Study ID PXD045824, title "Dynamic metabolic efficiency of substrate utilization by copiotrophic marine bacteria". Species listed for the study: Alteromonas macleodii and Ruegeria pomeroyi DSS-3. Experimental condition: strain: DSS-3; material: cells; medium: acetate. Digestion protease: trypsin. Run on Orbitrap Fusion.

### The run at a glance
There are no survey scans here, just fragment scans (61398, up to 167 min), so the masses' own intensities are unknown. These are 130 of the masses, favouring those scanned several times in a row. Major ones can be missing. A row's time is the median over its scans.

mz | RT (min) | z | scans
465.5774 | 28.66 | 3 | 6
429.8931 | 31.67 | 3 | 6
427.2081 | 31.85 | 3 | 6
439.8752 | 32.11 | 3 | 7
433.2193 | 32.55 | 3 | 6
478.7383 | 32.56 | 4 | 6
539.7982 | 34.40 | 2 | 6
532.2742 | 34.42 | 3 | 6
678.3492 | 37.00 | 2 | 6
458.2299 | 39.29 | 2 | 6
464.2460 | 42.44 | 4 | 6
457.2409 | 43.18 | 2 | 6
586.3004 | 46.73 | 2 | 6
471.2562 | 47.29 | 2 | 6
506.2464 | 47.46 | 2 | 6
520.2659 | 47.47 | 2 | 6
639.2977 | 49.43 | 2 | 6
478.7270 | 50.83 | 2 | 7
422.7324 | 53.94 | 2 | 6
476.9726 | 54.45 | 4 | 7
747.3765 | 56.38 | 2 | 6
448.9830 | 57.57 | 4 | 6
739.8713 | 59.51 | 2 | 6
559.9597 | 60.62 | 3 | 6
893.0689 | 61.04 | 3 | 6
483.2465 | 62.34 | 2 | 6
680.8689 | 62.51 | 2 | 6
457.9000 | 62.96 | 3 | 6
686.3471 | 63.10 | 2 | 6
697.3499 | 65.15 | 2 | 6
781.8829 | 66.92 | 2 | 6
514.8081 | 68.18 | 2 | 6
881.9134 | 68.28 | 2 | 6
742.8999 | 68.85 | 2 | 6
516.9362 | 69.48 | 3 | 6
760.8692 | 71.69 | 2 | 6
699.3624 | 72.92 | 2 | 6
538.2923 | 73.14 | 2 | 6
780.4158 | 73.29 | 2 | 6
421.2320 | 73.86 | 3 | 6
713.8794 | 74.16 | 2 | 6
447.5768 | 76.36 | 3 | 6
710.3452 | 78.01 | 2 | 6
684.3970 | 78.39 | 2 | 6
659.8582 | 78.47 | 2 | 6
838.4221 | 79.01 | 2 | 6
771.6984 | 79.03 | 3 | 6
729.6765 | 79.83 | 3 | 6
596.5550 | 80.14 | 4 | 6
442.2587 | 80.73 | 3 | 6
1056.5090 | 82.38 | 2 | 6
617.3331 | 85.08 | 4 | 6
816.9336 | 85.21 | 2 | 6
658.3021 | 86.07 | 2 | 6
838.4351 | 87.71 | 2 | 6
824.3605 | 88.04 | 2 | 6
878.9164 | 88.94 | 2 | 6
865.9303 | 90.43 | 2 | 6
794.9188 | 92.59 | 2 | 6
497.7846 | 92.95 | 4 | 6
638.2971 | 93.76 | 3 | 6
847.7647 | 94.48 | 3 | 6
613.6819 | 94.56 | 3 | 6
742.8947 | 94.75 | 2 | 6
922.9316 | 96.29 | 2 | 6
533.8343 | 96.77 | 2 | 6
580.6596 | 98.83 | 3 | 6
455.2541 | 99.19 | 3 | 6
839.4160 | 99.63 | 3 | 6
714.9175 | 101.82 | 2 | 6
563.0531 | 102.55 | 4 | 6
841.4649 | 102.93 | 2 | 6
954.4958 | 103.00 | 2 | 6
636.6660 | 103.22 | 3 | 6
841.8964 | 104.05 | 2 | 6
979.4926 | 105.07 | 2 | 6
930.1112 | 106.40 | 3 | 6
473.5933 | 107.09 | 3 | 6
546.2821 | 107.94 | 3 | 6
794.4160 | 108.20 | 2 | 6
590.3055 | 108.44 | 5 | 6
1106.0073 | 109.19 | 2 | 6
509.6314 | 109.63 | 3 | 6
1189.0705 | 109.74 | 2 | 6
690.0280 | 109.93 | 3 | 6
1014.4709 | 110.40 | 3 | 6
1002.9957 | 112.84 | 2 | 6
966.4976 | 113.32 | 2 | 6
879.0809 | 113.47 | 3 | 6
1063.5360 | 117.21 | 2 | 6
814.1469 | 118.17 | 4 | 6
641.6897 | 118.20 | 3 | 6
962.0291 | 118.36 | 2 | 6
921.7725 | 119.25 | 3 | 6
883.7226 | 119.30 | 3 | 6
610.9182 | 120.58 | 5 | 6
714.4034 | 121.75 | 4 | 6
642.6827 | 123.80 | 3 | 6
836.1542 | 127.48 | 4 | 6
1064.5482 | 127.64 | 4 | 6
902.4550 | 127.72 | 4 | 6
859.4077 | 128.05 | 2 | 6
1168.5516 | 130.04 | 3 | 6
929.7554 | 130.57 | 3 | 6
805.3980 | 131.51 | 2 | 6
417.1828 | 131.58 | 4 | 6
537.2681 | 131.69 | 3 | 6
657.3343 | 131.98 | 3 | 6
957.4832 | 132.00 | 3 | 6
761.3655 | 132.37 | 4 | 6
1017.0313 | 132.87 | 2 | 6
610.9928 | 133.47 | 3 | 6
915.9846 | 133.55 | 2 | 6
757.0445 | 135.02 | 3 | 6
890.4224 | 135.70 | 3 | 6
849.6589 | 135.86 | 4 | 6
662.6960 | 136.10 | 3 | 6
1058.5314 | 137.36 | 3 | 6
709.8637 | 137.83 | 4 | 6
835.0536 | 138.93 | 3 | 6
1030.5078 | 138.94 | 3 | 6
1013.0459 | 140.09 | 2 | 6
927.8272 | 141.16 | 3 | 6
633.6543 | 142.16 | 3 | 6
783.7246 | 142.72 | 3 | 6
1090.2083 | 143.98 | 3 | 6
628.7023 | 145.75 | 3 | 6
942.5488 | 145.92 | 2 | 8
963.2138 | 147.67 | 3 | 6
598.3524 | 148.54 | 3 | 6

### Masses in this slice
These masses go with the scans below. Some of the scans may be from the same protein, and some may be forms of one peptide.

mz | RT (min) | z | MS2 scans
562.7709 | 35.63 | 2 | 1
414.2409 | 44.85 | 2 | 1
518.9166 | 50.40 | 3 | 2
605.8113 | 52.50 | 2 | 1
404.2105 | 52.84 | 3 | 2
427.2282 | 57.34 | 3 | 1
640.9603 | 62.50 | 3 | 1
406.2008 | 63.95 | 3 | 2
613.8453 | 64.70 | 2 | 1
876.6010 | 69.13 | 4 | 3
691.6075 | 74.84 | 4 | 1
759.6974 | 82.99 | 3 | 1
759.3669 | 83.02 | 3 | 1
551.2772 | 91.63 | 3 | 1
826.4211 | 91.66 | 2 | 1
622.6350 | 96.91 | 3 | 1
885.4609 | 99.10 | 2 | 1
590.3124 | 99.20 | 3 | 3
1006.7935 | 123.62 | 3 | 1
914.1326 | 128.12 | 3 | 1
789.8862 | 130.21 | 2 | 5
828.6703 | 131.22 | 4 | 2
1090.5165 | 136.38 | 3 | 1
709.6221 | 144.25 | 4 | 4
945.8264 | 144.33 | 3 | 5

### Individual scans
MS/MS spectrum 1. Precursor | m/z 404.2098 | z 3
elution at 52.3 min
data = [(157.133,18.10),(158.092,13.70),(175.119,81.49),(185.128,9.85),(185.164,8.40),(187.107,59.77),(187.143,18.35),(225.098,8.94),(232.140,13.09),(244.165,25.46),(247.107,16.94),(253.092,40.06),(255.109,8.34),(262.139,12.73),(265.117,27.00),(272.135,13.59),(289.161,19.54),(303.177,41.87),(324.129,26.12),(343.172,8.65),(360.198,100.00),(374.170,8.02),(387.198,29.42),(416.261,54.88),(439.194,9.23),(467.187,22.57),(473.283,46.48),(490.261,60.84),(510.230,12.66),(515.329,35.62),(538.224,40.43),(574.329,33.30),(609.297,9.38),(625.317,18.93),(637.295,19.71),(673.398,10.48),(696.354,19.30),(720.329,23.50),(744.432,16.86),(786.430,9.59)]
Likeliest peptide: DVDHAVTLANR
How sure: 0.99
Could also be: nothing close
Assignments: internal-LA-CO = 157.133 | y(1)-NH3 = 158.092 | y(1) = 175.119 | internal-LA = 185.128 | a(2) = 187.107 | internal-DH-CO = 225.098 | internal-DH = 253.092 | y(2)-NH3 = 272.135 | y(2) = 289.161 | internal-DHA = 324.129 | y(3)-NH3 = 343.172 | y(3) = 360.198 | a(4) = 439.194 | b(4) = 467.187 | y(4) = 473.283 | a(5) = 510.230 | b(5) = 538.224 | y(5) = 574.329 | a(6) = 609.297 | b(6) = 637.295 | y(6) = 673.398 | b(7)-H2O = 720.329 | y(7) = 744.432

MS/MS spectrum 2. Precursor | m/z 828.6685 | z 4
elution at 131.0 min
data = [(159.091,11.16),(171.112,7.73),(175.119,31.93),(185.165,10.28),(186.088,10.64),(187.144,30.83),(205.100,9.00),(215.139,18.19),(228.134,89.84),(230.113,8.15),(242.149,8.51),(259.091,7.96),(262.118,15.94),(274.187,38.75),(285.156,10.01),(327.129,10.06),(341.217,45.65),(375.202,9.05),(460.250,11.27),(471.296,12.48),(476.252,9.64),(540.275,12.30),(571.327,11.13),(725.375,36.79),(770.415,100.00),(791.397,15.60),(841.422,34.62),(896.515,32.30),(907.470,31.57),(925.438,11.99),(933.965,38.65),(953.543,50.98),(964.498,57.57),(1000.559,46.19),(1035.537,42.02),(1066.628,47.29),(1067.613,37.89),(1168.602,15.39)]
Likeliest peptide: LNLVQNAGETGAYLNATMTEALAGHPNVGEVR picked at isotope +1
How sure: 0.90
Could also be: nothing close
Assignments: y(1) = 175.119 | internal-NA = 186.088 | b(2) = 228.134 | internal-TGA = 230.113 | internal-LAG = 242.149 | y(2) = 274.187 | b(3) = 341.217 | y(4) = 460.250 | y(14)(2+) = 725.375 | y(7) = 770.415 | y(23)(3+) = 791.397 | y(16)(2+) = 841.422 | y(8) = 907.470 | y(18)-NH3(2+) = 925.438 | y(18)(2+) = 933.965 | y(9) = 964.498 | y(10) = 1035.537 | b(12) = 1168.602

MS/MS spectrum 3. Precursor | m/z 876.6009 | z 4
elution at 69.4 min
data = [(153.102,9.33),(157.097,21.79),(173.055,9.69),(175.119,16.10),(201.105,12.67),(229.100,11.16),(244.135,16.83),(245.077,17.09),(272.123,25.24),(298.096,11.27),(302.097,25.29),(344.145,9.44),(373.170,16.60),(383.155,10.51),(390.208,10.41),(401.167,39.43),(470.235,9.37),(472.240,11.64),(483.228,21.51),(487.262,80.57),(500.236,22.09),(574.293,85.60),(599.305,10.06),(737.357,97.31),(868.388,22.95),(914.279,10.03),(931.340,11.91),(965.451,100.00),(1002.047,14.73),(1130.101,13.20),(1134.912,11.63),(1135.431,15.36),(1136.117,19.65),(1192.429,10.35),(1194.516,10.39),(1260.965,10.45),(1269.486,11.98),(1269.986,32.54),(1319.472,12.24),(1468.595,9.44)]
Likeliest peptide: unknown

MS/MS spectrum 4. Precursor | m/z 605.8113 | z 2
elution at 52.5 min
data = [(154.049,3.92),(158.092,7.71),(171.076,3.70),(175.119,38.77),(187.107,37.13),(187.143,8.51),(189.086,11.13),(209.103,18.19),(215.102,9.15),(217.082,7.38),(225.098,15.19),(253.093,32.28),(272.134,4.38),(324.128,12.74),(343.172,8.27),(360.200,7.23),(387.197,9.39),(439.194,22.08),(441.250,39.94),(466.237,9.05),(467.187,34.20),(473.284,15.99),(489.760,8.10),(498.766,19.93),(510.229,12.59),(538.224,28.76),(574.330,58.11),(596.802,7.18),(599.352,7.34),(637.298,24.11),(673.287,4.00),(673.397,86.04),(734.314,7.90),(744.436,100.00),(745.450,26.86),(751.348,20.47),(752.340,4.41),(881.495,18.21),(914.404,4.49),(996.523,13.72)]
Same neutral mass as scan 1, in a different charge state and at about the same time. Recurring here: scan 1's b(5), b(6), y(1), y(3), y(4), y(5), y(6) and y(7).
Likeliest peptide: DVDHAVTLANR
How sure: 0.99
Could also be: nothing close
Assignments: y(1)-NH3 = 158.092 | y(1) = 175.119 | a(2) = 187.107 | internal-HA = 209.103 | b(2) = 215.102 | internal-DH-CO = 225.098 | internal-DH = 253.093 | y(2)-NH3 = 272.134 | internal-DHA = 324.128 | y(3)-NH3 = 343.172 | y(3) = 360.200 | a(4) = 439.194 | y(8)(2+) = 441.250 | b(4) = 467.187 | y(4) = 473.284 | y(9)-H2O(2+) = 489.760 | y(9)(2+) = 498.766 | a(5) = 510.229 | b(5) = 538.224 | y(5) = 574.330 | parent-H2O(2+) = 596.802 | b(6) = 637.298 | y(6) = 673.397 | y(7) = 744.436 | y(8) = 881.495 | y(9) = 996.523

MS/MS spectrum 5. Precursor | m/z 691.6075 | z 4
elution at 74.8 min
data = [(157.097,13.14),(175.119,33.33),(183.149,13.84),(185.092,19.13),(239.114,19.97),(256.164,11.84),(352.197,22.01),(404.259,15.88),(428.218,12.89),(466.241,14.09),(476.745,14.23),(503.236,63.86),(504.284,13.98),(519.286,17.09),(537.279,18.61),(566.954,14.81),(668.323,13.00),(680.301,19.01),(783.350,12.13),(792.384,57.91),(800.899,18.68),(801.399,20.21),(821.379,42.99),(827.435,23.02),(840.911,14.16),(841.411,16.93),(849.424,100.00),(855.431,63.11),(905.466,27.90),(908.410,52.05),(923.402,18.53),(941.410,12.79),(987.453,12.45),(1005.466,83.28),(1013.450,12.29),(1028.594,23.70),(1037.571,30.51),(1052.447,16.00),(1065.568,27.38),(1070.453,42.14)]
Likeliest peptide: TSVDRPGAAPLPPNEQNLLGTDDTKR picked at isotope +1
How sure: 0.90
Could also be: nothing close
Assignments: y(1) = 175.119 | y(3) = 404.259 | b(9)(2+) = 428.218 | b(10)(2+) = 476.745 | y(4) = 519.286 | internal-PPNEQN = 680.301 | y(7) = 792.384 | y(14)(2+) = 800.899 | y(14)(2+) isotope = 801.399 | a(9) = 827.435 | y(15)-NH3(2+) = 840.911 | y(15)-NH3(2+) isotope = 841.411 | y(15)(2+) = 849.424 | b(9) = 855.431 | y(8) = 905.466 | a(11) = 1037.571 | b(11) = 1065.568

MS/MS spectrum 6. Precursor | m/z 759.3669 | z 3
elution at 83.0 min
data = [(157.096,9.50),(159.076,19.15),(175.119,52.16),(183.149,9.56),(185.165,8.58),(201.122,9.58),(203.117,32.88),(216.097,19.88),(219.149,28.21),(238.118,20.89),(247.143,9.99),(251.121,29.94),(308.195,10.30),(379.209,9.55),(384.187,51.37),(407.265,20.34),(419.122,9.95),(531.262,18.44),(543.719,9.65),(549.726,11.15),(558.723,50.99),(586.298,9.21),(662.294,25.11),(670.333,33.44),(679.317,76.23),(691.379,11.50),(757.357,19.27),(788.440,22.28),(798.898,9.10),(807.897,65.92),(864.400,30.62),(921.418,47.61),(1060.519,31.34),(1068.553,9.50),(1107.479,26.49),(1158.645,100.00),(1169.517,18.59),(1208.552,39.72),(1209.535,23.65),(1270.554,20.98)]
Likeliest peptide: FMPSAQPPLVTGEGGQGSMQTR
How sure: 0.90
Could also be: nothing close
Assignments: y(1) = 175.119 | a(2) = 251.121 | internal-PPL = 308.195 | internal-PSAQ = 384.187 | internal-PPLV = 407.265 | b(6) = 662.294 | y(6) = 679.317 | y(16)-H2O(2+) = 798.898 | y(16)(2+) = 807.897 | y(8) = 864.400 | y(9) = 921.418 | b(10) = 1068.553 | y(11) = 1107.479

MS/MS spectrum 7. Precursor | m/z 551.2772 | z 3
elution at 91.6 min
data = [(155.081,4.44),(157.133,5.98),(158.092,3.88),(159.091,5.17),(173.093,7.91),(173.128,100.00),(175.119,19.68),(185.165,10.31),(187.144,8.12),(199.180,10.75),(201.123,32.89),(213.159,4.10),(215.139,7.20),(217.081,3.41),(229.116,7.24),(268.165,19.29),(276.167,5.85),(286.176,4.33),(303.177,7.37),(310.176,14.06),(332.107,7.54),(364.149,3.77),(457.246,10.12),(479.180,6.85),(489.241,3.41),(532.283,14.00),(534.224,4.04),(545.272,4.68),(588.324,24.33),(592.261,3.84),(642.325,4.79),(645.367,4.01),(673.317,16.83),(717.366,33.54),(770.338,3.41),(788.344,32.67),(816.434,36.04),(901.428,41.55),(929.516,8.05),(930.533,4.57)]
Likeliest peptide: YNELSIGETLNTAAR
How sure: 0.60
Could also be: nothing close
Assignments: y(1)-NH3 = 158.092 | y(1) = 175.119 | y(5) = 532.283 | parent-H2O(3+) = 545.272 | y(6) = 645.367
Further peaks fit a co-eluting peptide: SLIDTDFYK, 2+, precursor 551.28. Ions: b(2) = 201.123 | y(2) = 310.176 | y(3) = 457.246 | y(5) = 673.317 | y(6) = 788.344 | y(7) = 901.428

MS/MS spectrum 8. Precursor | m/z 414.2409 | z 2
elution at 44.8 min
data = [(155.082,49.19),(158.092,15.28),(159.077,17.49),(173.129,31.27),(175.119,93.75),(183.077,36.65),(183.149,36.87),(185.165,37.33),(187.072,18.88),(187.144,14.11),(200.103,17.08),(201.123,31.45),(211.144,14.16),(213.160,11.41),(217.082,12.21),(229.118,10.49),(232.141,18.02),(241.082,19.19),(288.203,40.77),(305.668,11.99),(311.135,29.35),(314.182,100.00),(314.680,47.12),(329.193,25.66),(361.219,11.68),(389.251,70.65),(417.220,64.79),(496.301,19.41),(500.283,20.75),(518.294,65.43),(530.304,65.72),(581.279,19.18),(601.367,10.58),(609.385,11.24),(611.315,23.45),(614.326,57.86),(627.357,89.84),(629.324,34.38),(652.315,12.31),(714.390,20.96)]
Likeliest peptide: LSPLNQR
How sure: 0.99
Could also be: nothing close
Assignments: y(1)-NH3 = 158.092 | a(2) = 173.129 | y(1) = 175.119 | b(2) = 201.123 | y(5)-NH3(2+) = 305.668 | y(5)(2+) = 314.182 | y(3) = 417.220 | y(4) = 530.304 | y(5) = 627.357 | y(6) = 714.390

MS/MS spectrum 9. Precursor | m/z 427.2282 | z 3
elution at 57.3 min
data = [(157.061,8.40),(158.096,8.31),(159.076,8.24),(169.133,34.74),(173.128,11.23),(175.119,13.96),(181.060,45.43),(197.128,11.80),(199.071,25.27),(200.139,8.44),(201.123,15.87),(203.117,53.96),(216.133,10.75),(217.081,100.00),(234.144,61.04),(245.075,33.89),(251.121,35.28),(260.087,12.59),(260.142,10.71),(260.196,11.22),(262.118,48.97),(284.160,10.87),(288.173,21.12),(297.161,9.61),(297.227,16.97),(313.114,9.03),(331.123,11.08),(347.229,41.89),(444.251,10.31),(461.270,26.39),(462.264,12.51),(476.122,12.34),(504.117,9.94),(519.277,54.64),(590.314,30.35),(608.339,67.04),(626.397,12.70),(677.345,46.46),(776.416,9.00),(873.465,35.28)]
Likeliest peptide: FMKPVSAGDSIK
How sure: 0.99
Could also be: nothing close
Assignments: a(2) = 251.121 | internal-GDS = 260.087 | y(5)(2+) = 260.142 | y(2) = 260.196 | internal-PVS = 284.160 | internal-SAGD = 331.123 | y(3) = 347.229 | y(5) = 519.277 | y(6) = 590.314 | y(7) = 677.345 | y(8) = 776.416 | y(9) = 873.465

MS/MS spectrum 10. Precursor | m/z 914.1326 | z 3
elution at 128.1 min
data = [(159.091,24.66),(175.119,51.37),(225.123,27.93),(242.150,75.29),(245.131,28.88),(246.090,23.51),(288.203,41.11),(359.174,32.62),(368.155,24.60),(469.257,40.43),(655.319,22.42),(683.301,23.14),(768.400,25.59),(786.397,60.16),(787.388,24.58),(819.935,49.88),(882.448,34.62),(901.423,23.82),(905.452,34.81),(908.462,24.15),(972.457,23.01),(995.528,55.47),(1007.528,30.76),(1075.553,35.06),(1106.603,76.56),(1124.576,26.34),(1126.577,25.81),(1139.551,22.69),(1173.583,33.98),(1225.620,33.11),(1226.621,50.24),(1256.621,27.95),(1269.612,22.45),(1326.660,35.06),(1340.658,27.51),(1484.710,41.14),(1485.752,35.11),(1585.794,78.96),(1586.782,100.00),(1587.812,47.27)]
Likeliest peptide: LDADGNPDVRNDVTLAGLIHKMGYR
How sure: 0.40
Could also be: RLLDM[+15.9949]GRWETLPSETVLTHEGQR (confidence 0.30)
The fragments do not clearly separate these candidates.
Assignments for the leading candidate: y(1) = 175.119 | b(7) = 683.301 | parent-NH3(3+) = 908.462 | y(20)-NH3(2+) = 1126.577 | b(22)(2+) = 1173.583 | y(23)(2+) = 1256.621
Further peaks fit a co-eluting peptide: NMITGAAQMDGAILVVNAADGPMPQTR, 3+, precursor 914.78. Ions: b(2) = 246.090 | b(3) = 359.174 | y(7) = 786.397 | y(8) = 901.423 | y(9) = 972.457

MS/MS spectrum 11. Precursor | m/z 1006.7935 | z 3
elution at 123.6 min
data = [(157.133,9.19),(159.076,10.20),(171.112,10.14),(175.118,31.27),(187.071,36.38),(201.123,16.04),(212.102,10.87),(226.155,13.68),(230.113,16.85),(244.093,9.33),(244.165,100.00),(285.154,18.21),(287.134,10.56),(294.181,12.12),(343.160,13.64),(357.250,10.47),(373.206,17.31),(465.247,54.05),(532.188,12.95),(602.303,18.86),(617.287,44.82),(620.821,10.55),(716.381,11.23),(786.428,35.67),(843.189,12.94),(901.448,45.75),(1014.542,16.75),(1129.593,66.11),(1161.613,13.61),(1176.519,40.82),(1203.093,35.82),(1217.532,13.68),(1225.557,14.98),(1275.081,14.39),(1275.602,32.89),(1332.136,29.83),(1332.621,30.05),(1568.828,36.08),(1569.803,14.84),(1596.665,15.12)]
Likeliest peptide: no confident match

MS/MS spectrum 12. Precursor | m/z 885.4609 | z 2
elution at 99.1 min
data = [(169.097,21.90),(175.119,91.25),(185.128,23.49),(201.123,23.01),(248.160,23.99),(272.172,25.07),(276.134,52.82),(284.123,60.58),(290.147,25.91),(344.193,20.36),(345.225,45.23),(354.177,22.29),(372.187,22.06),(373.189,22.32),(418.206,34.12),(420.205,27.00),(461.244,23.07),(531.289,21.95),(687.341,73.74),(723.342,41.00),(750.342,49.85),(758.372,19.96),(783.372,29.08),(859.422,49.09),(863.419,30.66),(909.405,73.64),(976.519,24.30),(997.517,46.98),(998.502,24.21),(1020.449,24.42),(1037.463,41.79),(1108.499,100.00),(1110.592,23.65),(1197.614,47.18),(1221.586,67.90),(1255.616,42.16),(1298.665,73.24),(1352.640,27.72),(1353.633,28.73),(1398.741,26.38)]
Likeliest peptide: GGGSLVTSLITHDADVAR picked at isotope +1
How sure: 0.99
Could also be: nothing close
Assignments: y(1) = 175.119 | a(5) = 344.193 | y(3) = 345.225 | b(5)-H2O = 354.177 | b(5) = 372.187 | y(5) = 531.289 | y(7) = 783.372 | y(9) = 997.517 | y(10) = 1110.592 | y(11) = 1197.614 | y(12) = 1298.665

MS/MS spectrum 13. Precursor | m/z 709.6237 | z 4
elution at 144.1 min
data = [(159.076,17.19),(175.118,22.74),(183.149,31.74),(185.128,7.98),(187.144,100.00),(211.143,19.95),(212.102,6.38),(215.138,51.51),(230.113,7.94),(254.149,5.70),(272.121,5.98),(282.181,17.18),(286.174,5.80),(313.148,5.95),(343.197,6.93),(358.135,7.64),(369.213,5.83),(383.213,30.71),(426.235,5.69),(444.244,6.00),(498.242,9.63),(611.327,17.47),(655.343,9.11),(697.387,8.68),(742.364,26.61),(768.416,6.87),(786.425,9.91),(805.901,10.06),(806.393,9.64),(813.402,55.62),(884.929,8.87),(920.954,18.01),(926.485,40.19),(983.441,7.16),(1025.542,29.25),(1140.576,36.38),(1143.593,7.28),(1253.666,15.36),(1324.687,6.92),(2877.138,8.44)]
Likeliest peptide: TIASAITGAPIASAGNDALDVLAMLDHAR
How sure: 0.99
Could also be: nothing close
Assignments: internal-AS = 159.076 | y(1) = 175.118 | internal-PI-CO = 183.149 | internal-IA = 185.128 | a(2) = 187.144 | internal-PI = 211.143 | internal-ASA-H2O = 212.102 | b(2) = 215.138 | internal-ASA = 230.113 | internal-API = 282.181 | b(3) = 286.174 | internal-IASA = 343.197 | internal-AGND = 358.135 | internal-PIAS = 369.213 | y(3) = 383.213 | b(5)-H2O = 426.235 | b(5) = 444.244 | y(4) = 498.242 | y(5) = 611.327 | b(8)-H2O = 697.387 | y(6) = 742.364 | b(9)-H2O = 768.416 | b(9) = 786.425 | y(15)(2+) = 805.901 | y(7) = 813.402 | y(17)(2+) = 884.929 | y(8) = 926.485 | y(9) = 1025.542 | y(10) = 1140.576 | y(11) = 1253.666 | y(12) = 1324.687

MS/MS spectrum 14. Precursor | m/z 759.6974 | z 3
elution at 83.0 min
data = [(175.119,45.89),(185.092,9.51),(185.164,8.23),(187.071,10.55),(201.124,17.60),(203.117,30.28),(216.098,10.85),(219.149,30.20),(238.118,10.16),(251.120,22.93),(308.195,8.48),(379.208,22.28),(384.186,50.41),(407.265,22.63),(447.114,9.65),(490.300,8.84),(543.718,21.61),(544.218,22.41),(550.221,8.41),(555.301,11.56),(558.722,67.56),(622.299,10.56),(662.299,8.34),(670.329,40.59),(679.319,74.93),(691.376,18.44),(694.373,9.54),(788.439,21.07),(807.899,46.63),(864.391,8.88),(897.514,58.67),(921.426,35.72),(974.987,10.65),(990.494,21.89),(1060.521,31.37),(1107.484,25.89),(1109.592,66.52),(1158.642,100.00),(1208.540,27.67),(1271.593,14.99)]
Likeliest peptide: FMPSAQPPLVTGEGGQGSMQTR picked at isotope +1
How sure: 0.90
Could also be: nothing close
Assignments: y(1) = 175.119 | a(2) = 251.120 | internal-PPL = 308.195 | internal-PSAQ = 384.186 | internal-PPLV = 407.265 | y(5) = 622.299 | b(6) = 662.299 | y(6) = 679.319 | y(16)(2+) = 807.899 | y(9) = 921.426 | y(11) = 1107.484 | y(12) = 1208.540

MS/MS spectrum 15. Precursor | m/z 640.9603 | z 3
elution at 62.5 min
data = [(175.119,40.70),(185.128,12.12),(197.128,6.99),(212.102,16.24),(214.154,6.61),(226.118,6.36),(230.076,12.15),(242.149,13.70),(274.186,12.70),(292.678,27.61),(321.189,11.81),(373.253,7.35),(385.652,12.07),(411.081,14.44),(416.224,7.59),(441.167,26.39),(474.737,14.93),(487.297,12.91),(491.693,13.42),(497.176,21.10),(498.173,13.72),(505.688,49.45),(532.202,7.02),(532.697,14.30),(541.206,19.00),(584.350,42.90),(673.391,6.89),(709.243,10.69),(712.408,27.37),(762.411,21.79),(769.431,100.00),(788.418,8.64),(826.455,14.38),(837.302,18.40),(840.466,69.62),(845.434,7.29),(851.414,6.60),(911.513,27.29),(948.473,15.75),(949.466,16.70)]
Likeliest peptide: no reliable match

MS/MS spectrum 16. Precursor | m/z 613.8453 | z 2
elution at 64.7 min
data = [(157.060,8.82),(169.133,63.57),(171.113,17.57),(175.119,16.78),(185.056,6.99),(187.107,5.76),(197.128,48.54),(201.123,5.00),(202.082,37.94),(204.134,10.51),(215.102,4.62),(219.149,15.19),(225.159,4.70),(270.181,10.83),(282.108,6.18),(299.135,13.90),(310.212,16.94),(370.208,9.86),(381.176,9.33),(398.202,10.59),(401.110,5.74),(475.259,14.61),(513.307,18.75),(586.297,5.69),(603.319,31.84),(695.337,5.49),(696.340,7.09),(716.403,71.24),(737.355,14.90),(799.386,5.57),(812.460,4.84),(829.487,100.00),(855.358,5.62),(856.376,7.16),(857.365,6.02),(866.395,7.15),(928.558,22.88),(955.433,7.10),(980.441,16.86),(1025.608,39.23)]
Likeliest peptide: SNPVILQNSVR
How sure: 0.99
Could also be: nothing close
Assignments: internal-PV-CO = 169.133 | y(1) = 175.119 | b(2)-NH3 = 185.056 | internal-SV = 187.107 | internal-PV = 197.128 | b(2) = 202.082 | b(3)-NH3 = 282.108 | b(3) = 299.135 | internal-PVI = 310.212 | a(4) = 370.208 | b(4)-NH3 = 381.176 | b(4) = 398.202 | y(4) = 475.259 | y(9)(2+) = 513.307 | y(5)-NH3 = 586.297 | y(5) = 603.319 | y(6) = 716.403 | y(7)-NH3 = 812.460 | y(7) = 829.487 | y(8) = 928.558 | y(9) = 1025.608

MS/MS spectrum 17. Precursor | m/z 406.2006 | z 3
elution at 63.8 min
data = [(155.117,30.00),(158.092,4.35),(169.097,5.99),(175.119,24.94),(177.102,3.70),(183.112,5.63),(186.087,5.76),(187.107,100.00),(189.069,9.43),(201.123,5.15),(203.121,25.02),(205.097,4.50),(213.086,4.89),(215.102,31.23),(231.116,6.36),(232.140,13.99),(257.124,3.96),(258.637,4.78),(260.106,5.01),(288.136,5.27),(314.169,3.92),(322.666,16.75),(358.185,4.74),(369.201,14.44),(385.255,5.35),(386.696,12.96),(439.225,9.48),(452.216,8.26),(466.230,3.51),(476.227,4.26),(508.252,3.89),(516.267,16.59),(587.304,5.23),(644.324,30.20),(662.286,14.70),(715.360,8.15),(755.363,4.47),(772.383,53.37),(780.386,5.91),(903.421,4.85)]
Likeliest peptide: DVVMGAGAFHGR
How sure: 0.99
Could also be: nothing close
Assignments: y(1)-NH3 = 158.092 | y(1) = 175.119 | internal-GAG = 186.087 | a(2) = 187.107 | internal-MG = 189.069 | internal-VM-CO = 203.121 | b(2) = 215.102 | internal-VM = 231.116 | y(2) = 232.140 | internal-GAGA = 257.124 | y(4)(2+) = 258.637 | internal-MGA = 260.106 | internal-VMG = 288.136 | b(3) = 314.169 | y(6)(2+) = 322.666 | y(7)(2+) = 358.185 | y(3) = 369.201 | y(8)(2+) = 386.696 | y(9)(2+) = 452.216 | y(4) = 516.267 | y(5) = 587.304 | y(6) = 644.324 | y(7) = 715.360 | y(8)-NH3 = 755.363 | y(8) = 772.383 | y(9) = 903.421

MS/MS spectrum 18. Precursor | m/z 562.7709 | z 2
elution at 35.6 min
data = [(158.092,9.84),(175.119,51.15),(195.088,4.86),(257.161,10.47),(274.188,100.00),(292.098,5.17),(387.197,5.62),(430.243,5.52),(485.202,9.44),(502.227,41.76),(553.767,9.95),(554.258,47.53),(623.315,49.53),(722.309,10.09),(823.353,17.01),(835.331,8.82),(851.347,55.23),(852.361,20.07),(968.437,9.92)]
Likeliest peptide: RTEDYGEVR
How sure: 0.98
Could also be: nothing close
Assignments: y(1)-NH3 = 158.092 | y(1) = 175.119 | y(2)-NH3 = 257.161 | y(2) = 274.188 | b(3) = 387.197 | b(4)-NH3 = 485.202 | b(4) = 502.227 | parent-H2O(2+) = 553.767 | parent-NH3(2+) = 554.258 | y(5) = 623.315 | b(6) = 722.309 | b(7) = 851.347 | y(8) = 968.437

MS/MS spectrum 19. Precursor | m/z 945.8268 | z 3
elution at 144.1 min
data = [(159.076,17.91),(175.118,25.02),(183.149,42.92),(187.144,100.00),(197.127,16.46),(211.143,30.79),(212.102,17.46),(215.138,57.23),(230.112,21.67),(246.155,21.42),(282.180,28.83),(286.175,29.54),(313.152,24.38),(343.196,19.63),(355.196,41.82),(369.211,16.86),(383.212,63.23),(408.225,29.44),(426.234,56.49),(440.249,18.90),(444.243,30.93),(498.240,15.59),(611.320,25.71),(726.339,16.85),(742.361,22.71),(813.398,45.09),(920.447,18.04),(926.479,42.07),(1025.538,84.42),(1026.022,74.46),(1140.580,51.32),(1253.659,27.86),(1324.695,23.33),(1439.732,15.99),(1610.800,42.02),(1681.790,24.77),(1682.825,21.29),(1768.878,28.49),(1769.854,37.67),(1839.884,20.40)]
The same neutral mass as scan 13, in a different charge state and at about the same time. Shared peaks include scan 13's y(5), y(6), y(7), y(8), y(9), y(10), y(11) and y(12).
Likeliest peptide: TIASAITGAPIASAGNDALDVLAMLDHAR
How sure: 0.99
Could also be: nothing close
Assignments: internal-AS = 159.076 | y(1) = 175.118 | internal-PI-CO = 183.149 | a(2) = 187.144 | b(2)-H2O = 197.127 | internal-PI = 211.143 | internal-ASA-H2O = 212.102 | b(2) = 215.138 | internal-ASA = 230.112 | y(2) = 246.155 | internal-API = 282.180 | b(3) = 286.175 | internal-IASA = 343.196 | b(4)-H2O = 355.196 | internal-PIAS = 369.211 | y(3) = 383.212 | b(5)-H2O = 426.234 | internal-PIASA = 440.249 | b(5) = 444.243 | y(4) = 498.240 | y(5) = 611.320 | y(6) = 742.361 | y(7) = 813.398 | y(18)(2+) = 920.447 | y(8) = 926.479 | y(9) = 1025.538 | y(10) = 1140.580 | y(11) = 1253.659 | y(12) = 1324.695 | y(13) = 1439.732 | y(15) = 1610.800 | y(17) = 1768.878 | y(18) = 1839.884

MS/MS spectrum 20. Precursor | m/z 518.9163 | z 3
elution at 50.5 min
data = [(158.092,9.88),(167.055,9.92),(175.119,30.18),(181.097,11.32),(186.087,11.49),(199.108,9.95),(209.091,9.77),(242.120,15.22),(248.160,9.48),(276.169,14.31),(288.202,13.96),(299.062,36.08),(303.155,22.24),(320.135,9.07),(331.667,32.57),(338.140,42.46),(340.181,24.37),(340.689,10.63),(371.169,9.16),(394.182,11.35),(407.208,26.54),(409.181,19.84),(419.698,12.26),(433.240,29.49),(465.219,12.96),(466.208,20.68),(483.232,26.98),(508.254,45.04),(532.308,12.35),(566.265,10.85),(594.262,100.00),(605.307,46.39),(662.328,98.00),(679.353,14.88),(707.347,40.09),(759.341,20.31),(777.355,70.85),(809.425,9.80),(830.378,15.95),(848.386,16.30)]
Likeliest peptide: AEHAGQLADGPTMTR
How sure: 0.99
Could also be: nothing close
Assignments: y(1)-NH3 = 158.092 | y(1) = 175.119 | internal-PT-H2O = 181.097 | internal-GQ = 186.087 | internal-PT = 199.108 | y(2) = 276.169 | y(5)(2+) = 303.155 | b(3)-H2O = 320.135 | y(6)(2+) = 331.667 | b(3) = 338.140 | internal-HAGQ = 394.182 | y(3) = 407.208 | b(4) = 409.181 | b(5) = 466.208 | y(4) = 508.254 | b(12)-NH3(2+) = 566.265 | b(6) = 594.262 | y(5) = 605.307 | y(6) = 662.328 | a(7) = 679.353 | b(7) = 707.347 | y(7)-H2O = 759.341 | y(7) = 777.355 | y(8)-H2O = 830.378 | y(8) = 848.386

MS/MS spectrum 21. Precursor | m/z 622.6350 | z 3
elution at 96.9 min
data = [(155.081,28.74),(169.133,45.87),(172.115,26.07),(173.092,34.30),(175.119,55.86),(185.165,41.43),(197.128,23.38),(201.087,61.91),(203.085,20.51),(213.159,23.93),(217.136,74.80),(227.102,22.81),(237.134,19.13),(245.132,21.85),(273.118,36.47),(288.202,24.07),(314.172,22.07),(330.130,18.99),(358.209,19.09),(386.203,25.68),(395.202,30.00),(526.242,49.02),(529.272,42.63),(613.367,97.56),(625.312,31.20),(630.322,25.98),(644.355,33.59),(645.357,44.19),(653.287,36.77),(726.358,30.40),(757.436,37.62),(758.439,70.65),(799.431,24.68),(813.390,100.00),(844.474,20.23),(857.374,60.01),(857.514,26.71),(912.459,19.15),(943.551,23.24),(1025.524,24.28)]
Likeliest peptide: VHDTEAFGPVSTVMGYR
How sure: 0.99
Could also be: nothing close
Assignments: y(1) = 175.119 | b(2) = 237.134 | y(3) = 395.202 | y(4) = 526.242 | y(5) = 625.312 | b(6) = 653.287 | y(6) = 726.358 | y(7) = 813.390 | b(8) = 857.374 | y(8) = 912.459
Further peaks fit a co-eluting peptide: ASNLVLGPMLAR, 2+, precursor 621.35. Ions: b(3) = 273.118 | b(4) = 386.203 | y(6) = 644.355 | y(7) = 757.436

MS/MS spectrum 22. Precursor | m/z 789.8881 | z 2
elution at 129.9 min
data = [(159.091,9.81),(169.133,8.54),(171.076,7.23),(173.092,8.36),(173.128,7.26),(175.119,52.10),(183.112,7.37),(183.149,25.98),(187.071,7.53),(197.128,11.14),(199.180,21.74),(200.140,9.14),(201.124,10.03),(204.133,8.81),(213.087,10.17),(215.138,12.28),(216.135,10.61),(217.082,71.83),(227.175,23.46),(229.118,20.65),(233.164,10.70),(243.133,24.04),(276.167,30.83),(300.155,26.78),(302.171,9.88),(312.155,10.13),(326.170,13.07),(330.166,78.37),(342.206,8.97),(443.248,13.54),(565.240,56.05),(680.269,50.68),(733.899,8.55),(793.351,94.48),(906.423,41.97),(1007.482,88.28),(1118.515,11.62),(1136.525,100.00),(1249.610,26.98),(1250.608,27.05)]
Likeliest peptide: TDLLETLLDC[+57.0215]ETR
How sure: 0.99
Could also be: nothing close
Assignments: y(1) = 175.119 | internal-TL-H2O = 197.128 | internal-LL-CO = 199.180 | internal-DL-CO = 201.124 | internal-TL = 215.138 | b(2) = 217.082 | internal-LL = 227.175 | internal-DL = 229.118 | internal-LE = 243.133 | y(2) = 276.167 | a(3) = 302.171 | b(3)-H2O = 312.155 | b(3) = 330.166 | b(4) = 443.248 | y(4) = 565.240 | y(5) = 680.269 | y(6) = 793.351 | y(8) = 1007.482 | y(9)-H2O = 1118.515 | y(9) = 1136.525 | y(10) = 1249.610 | y(10) isotope = 1250.608

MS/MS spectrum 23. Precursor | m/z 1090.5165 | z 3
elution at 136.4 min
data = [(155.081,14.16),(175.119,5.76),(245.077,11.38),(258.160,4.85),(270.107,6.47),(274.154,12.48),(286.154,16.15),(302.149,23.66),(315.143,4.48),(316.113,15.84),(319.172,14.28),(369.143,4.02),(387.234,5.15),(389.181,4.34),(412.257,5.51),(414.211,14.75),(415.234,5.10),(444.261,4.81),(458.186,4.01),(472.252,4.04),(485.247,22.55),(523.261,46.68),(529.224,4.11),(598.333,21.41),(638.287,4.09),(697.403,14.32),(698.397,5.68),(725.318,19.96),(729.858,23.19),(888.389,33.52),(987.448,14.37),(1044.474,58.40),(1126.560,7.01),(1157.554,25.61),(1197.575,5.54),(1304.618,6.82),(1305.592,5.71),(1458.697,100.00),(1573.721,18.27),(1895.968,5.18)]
Likeliest peptide: VWQALVDGDAAADEAALDPGFLGVYSDGFSGR
How sure: 0.99
Could also be: nothing close
Assignments: internal-PG = 155.081 | y(1) = 175.119 | internal-DE = 245.077 | a(2) = 258.160 | internal-DPG = 270.107 | b(2) = 286.154 | y(3)-NH3 = 302.149 | internal-WQ = 315.143 | internal-ADE = 316.113 | y(3) = 319.172 | internal-QALV = 412.257 | b(3) = 414.211 | internal-PGFL = 415.234 | internal-PGFLG = 472.252 | b(4) = 485.247 | y(5) = 523.261 | b(5) = 598.333 | y(6) = 638.287 | b(6) = 697.403 | y(7) = 725.318 | y(14)(2+) = 729.858 | y(8) = 888.389 | y(9) = 987.448 | y(10) = 1044.474 | b(11) = 1126.560 | y(11) = 1157.554 | b(12) = 1197.575 | y(12) = 1304.618 | y(14) = 1458.697 | y(15) = 1573.721

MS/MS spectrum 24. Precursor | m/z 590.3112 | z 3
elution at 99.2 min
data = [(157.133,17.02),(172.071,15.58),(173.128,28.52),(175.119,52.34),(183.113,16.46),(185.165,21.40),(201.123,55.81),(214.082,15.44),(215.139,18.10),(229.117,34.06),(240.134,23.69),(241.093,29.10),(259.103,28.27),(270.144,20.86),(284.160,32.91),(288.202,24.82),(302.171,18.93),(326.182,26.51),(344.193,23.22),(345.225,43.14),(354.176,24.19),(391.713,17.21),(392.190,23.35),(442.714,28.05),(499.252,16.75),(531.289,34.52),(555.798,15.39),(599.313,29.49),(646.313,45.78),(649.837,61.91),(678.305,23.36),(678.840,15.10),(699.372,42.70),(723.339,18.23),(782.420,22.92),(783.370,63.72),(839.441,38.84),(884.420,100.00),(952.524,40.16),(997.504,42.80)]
Likeliest peptide: GGGSLVTSLITHDADVAR
How sure: 0.99
Could also be: nothing close
Assignments: b(3) = 172.071 | internal-SL-CO = 173.128 | y(1) = 175.119 | internal-SL-H2O = 183.113 | internal-SL = 201.123 | internal-IT = 215.139 | b(4)-H2O = 241.093 | b(4) = 259.103 | internal-TSL-H2O = 284.160 | internal-TSL = 302.171 | y(3) = 345.225 | b(5)-H2O = 354.176 | y(7)(2+) = 392.190 | y(8)(2+) = 442.714 | y(9)(2+) = 499.252 | y(5) = 531.289 | y(10)(2+) = 555.798 | y(11)(2+) = 599.313 | y(6) = 646.313 | y(12)(2+) = 649.837 | y(13)(2+) = 699.372 | y(7) = 783.370 | y(8) = 884.420 | y(9) = 997.504

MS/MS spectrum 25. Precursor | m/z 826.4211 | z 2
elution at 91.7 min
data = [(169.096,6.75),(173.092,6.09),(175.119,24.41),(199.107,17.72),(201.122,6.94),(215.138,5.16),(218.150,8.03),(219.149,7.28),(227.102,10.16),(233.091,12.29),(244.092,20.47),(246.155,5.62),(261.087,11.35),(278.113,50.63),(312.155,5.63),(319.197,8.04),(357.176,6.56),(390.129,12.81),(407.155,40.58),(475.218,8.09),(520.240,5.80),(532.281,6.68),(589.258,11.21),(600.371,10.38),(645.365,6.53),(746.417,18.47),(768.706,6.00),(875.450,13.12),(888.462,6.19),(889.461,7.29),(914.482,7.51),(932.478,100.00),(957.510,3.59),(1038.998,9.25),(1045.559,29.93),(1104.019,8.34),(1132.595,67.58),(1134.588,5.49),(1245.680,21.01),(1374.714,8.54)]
Likeliest peptide: YNELSIGETLNTAAR
How sure: 0.99
Could also be: nothing close
Assignments: internal-TA = 173.092 | y(1) = 175.119 | internal-LS = 201.122 | internal-TL = 215.138 | internal-NE = 244.092 | y(2) = 246.155 | b(2)-NH3 = 261.087 | b(2) = 278.113 | internal-NEL = 357.176 | b(3)-NH3 = 390.129 | b(3) = 407.155 | b(4) = 520.240 | y(5) = 532.281 | b(5)-H2O = 589.258 | y(6) = 645.365 | y(7) = 746.417 | y(8) = 875.450 | y(9) = 932.478 | y(10) = 1045.559 | y(11) = 1132.595 | y(12) = 1245.680 | y(13) = 1374.714

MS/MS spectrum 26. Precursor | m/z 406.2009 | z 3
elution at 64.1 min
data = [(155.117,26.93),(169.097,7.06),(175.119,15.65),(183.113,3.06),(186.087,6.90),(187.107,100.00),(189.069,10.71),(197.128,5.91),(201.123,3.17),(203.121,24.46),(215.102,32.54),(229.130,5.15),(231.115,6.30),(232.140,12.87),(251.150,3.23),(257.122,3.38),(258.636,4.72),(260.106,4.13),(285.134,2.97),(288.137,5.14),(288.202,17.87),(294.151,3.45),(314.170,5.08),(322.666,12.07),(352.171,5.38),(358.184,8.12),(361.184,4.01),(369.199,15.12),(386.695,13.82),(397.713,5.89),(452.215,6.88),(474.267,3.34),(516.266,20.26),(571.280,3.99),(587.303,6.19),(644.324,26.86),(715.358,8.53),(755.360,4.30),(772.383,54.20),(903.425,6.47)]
Same precursor as scan 17 and at about the same time. The peaks in common include that scan's y(6), y(6)(2+), y(7), y(7)(2+), y(8), y(8)(2+), y(9) and y(9)(2+).
Likeliest peptide: DVVMGAGAFHGR
How sure: 0.99
Could also be: nothing close
Assignments: y(1) = 175.119 | internal-GAG = 186.087 | a(2) = 187.107 | internal-MG = 189.069 | internal-VM-CO = 203.121 | b(2) = 215.102 | internal-VM = 231.115 | y(2) = 232.140 | internal-GAGA = 257.122 | y(4)(2+) = 258.636 | internal-MGA = 260.106 | internal-FH = 285.134 | internal-VMG = 288.137 | b(3) = 314.170 | y(6)(2+) = 322.666 | y(3)-NH3 = 352.171 | y(7)(2+) = 358.184 | y(3) = 369.199 | y(8)(2+) = 386.695 | y(9)(2+) = 452.215 | y(4) = 516.266 | y(5) = 587.303 | y(6) = 644.324 | y(7) = 715.358 | y(8)-NH3 = 755.360 | y(8) = 772.383 | y(9) = 903.425

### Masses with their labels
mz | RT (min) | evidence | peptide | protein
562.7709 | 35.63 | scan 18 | RTEDYGEVR | paaZ
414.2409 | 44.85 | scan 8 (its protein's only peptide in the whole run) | LSPLNQR | yejE (rests on one peptide)
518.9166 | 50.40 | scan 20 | AEHAGQLADGPTMTR | DUF4440 domain-containing protein (Q5LTS8)
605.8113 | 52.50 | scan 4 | DVDHAVTLANR | paaZ
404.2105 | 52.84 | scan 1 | DVDHAVTLANR | paaZ
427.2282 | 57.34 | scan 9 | FMKPVSAGDSIK | paaZ
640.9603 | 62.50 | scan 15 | unknown | -
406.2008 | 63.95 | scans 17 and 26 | DVVMGAGAFHGR | paaZ
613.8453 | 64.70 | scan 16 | SNPVILQNSVR | paaZ
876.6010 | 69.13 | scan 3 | unknown | -
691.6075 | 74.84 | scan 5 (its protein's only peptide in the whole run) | TSVDRPGAAPLPPNEQNLLGTDDTKR picked at isotope +1 | yejE (rests on one peptide)
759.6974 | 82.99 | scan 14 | FMPSAQPPLVTGEGGQGSMQTR picked at isotope +1 | Uncharacterized protein (Q5LV03)
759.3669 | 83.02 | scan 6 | FMPSAQPPLVTGEGGQGSMQTR | Uncharacterized protein (Q5LV03)
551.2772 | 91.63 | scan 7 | YNELSIGETLNTAAR (uncertain) | paaZ, if the peptide is right
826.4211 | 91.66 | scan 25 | YNELSIGETLNTAAR | paaZ
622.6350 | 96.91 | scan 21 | VHDTEAFGPVSTVMGYR | paaZ
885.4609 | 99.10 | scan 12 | GGGSLVTSLITHDADVAR picked at isotope +1 | paaZ
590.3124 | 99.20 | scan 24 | GGGSLVTSLITHDADVAR | paaZ
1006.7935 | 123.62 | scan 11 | unknown | -
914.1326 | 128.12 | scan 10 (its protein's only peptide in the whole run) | LDADGNPDVRNDVTLAGLIHKMGYR (only a guess) | Butyryl-CoA dehydrogenase (A0A6T9Y1R6), if the peptide is right (rests on one peptide)
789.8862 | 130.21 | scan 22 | TDLLETLLDC[+57.0215]ETR | DUF4440 domain-containing protein (Q5LTS8)
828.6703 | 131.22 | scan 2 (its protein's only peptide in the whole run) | LNLVQNAGETGAYLNATMTEALAGHPNVGEVR picked at isotope +1 | doeD (rests on one peptide)
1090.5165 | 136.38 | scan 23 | VWQALVDGDAAADEAALDPGFLGVYSDGFSGR | DUF4440 domain-containing protein (Q5LTS8)
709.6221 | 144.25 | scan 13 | TIASAITGAPIASAGNDALDVLAMLDHAR | paaZ
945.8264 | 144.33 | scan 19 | TIASAITGAPIASAGNDALDVLAMLDHAR | paaZ

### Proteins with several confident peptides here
- Scans 1, 4, 9, 12, 13, 16, 17, 18, 19, 21, 24, 25 and 26: 9 peptides of Phenylacetic acid degradation protein PaaZ (paaZ, Q5LVG7). These scans cover residues 23-51, 244-254, 395-452, 535-549, 619-630 and 641-649 of its 673 residues. Scan 7 may belong here too.
- Scans 5 and 8: 2 peptides of Oligopeptide/dipeptide uptake family ABC transporter, permease protein (yejE, Q5LMM8). These scans cover residues 3-9 and 131-156 of its 368 residues.
- Scans 20, 22 and 23: 3 peptides of DUF4440 domain-containing protein (SPO1334, Q5LTS8). These scans cover residues 2-61 of its 122 residues.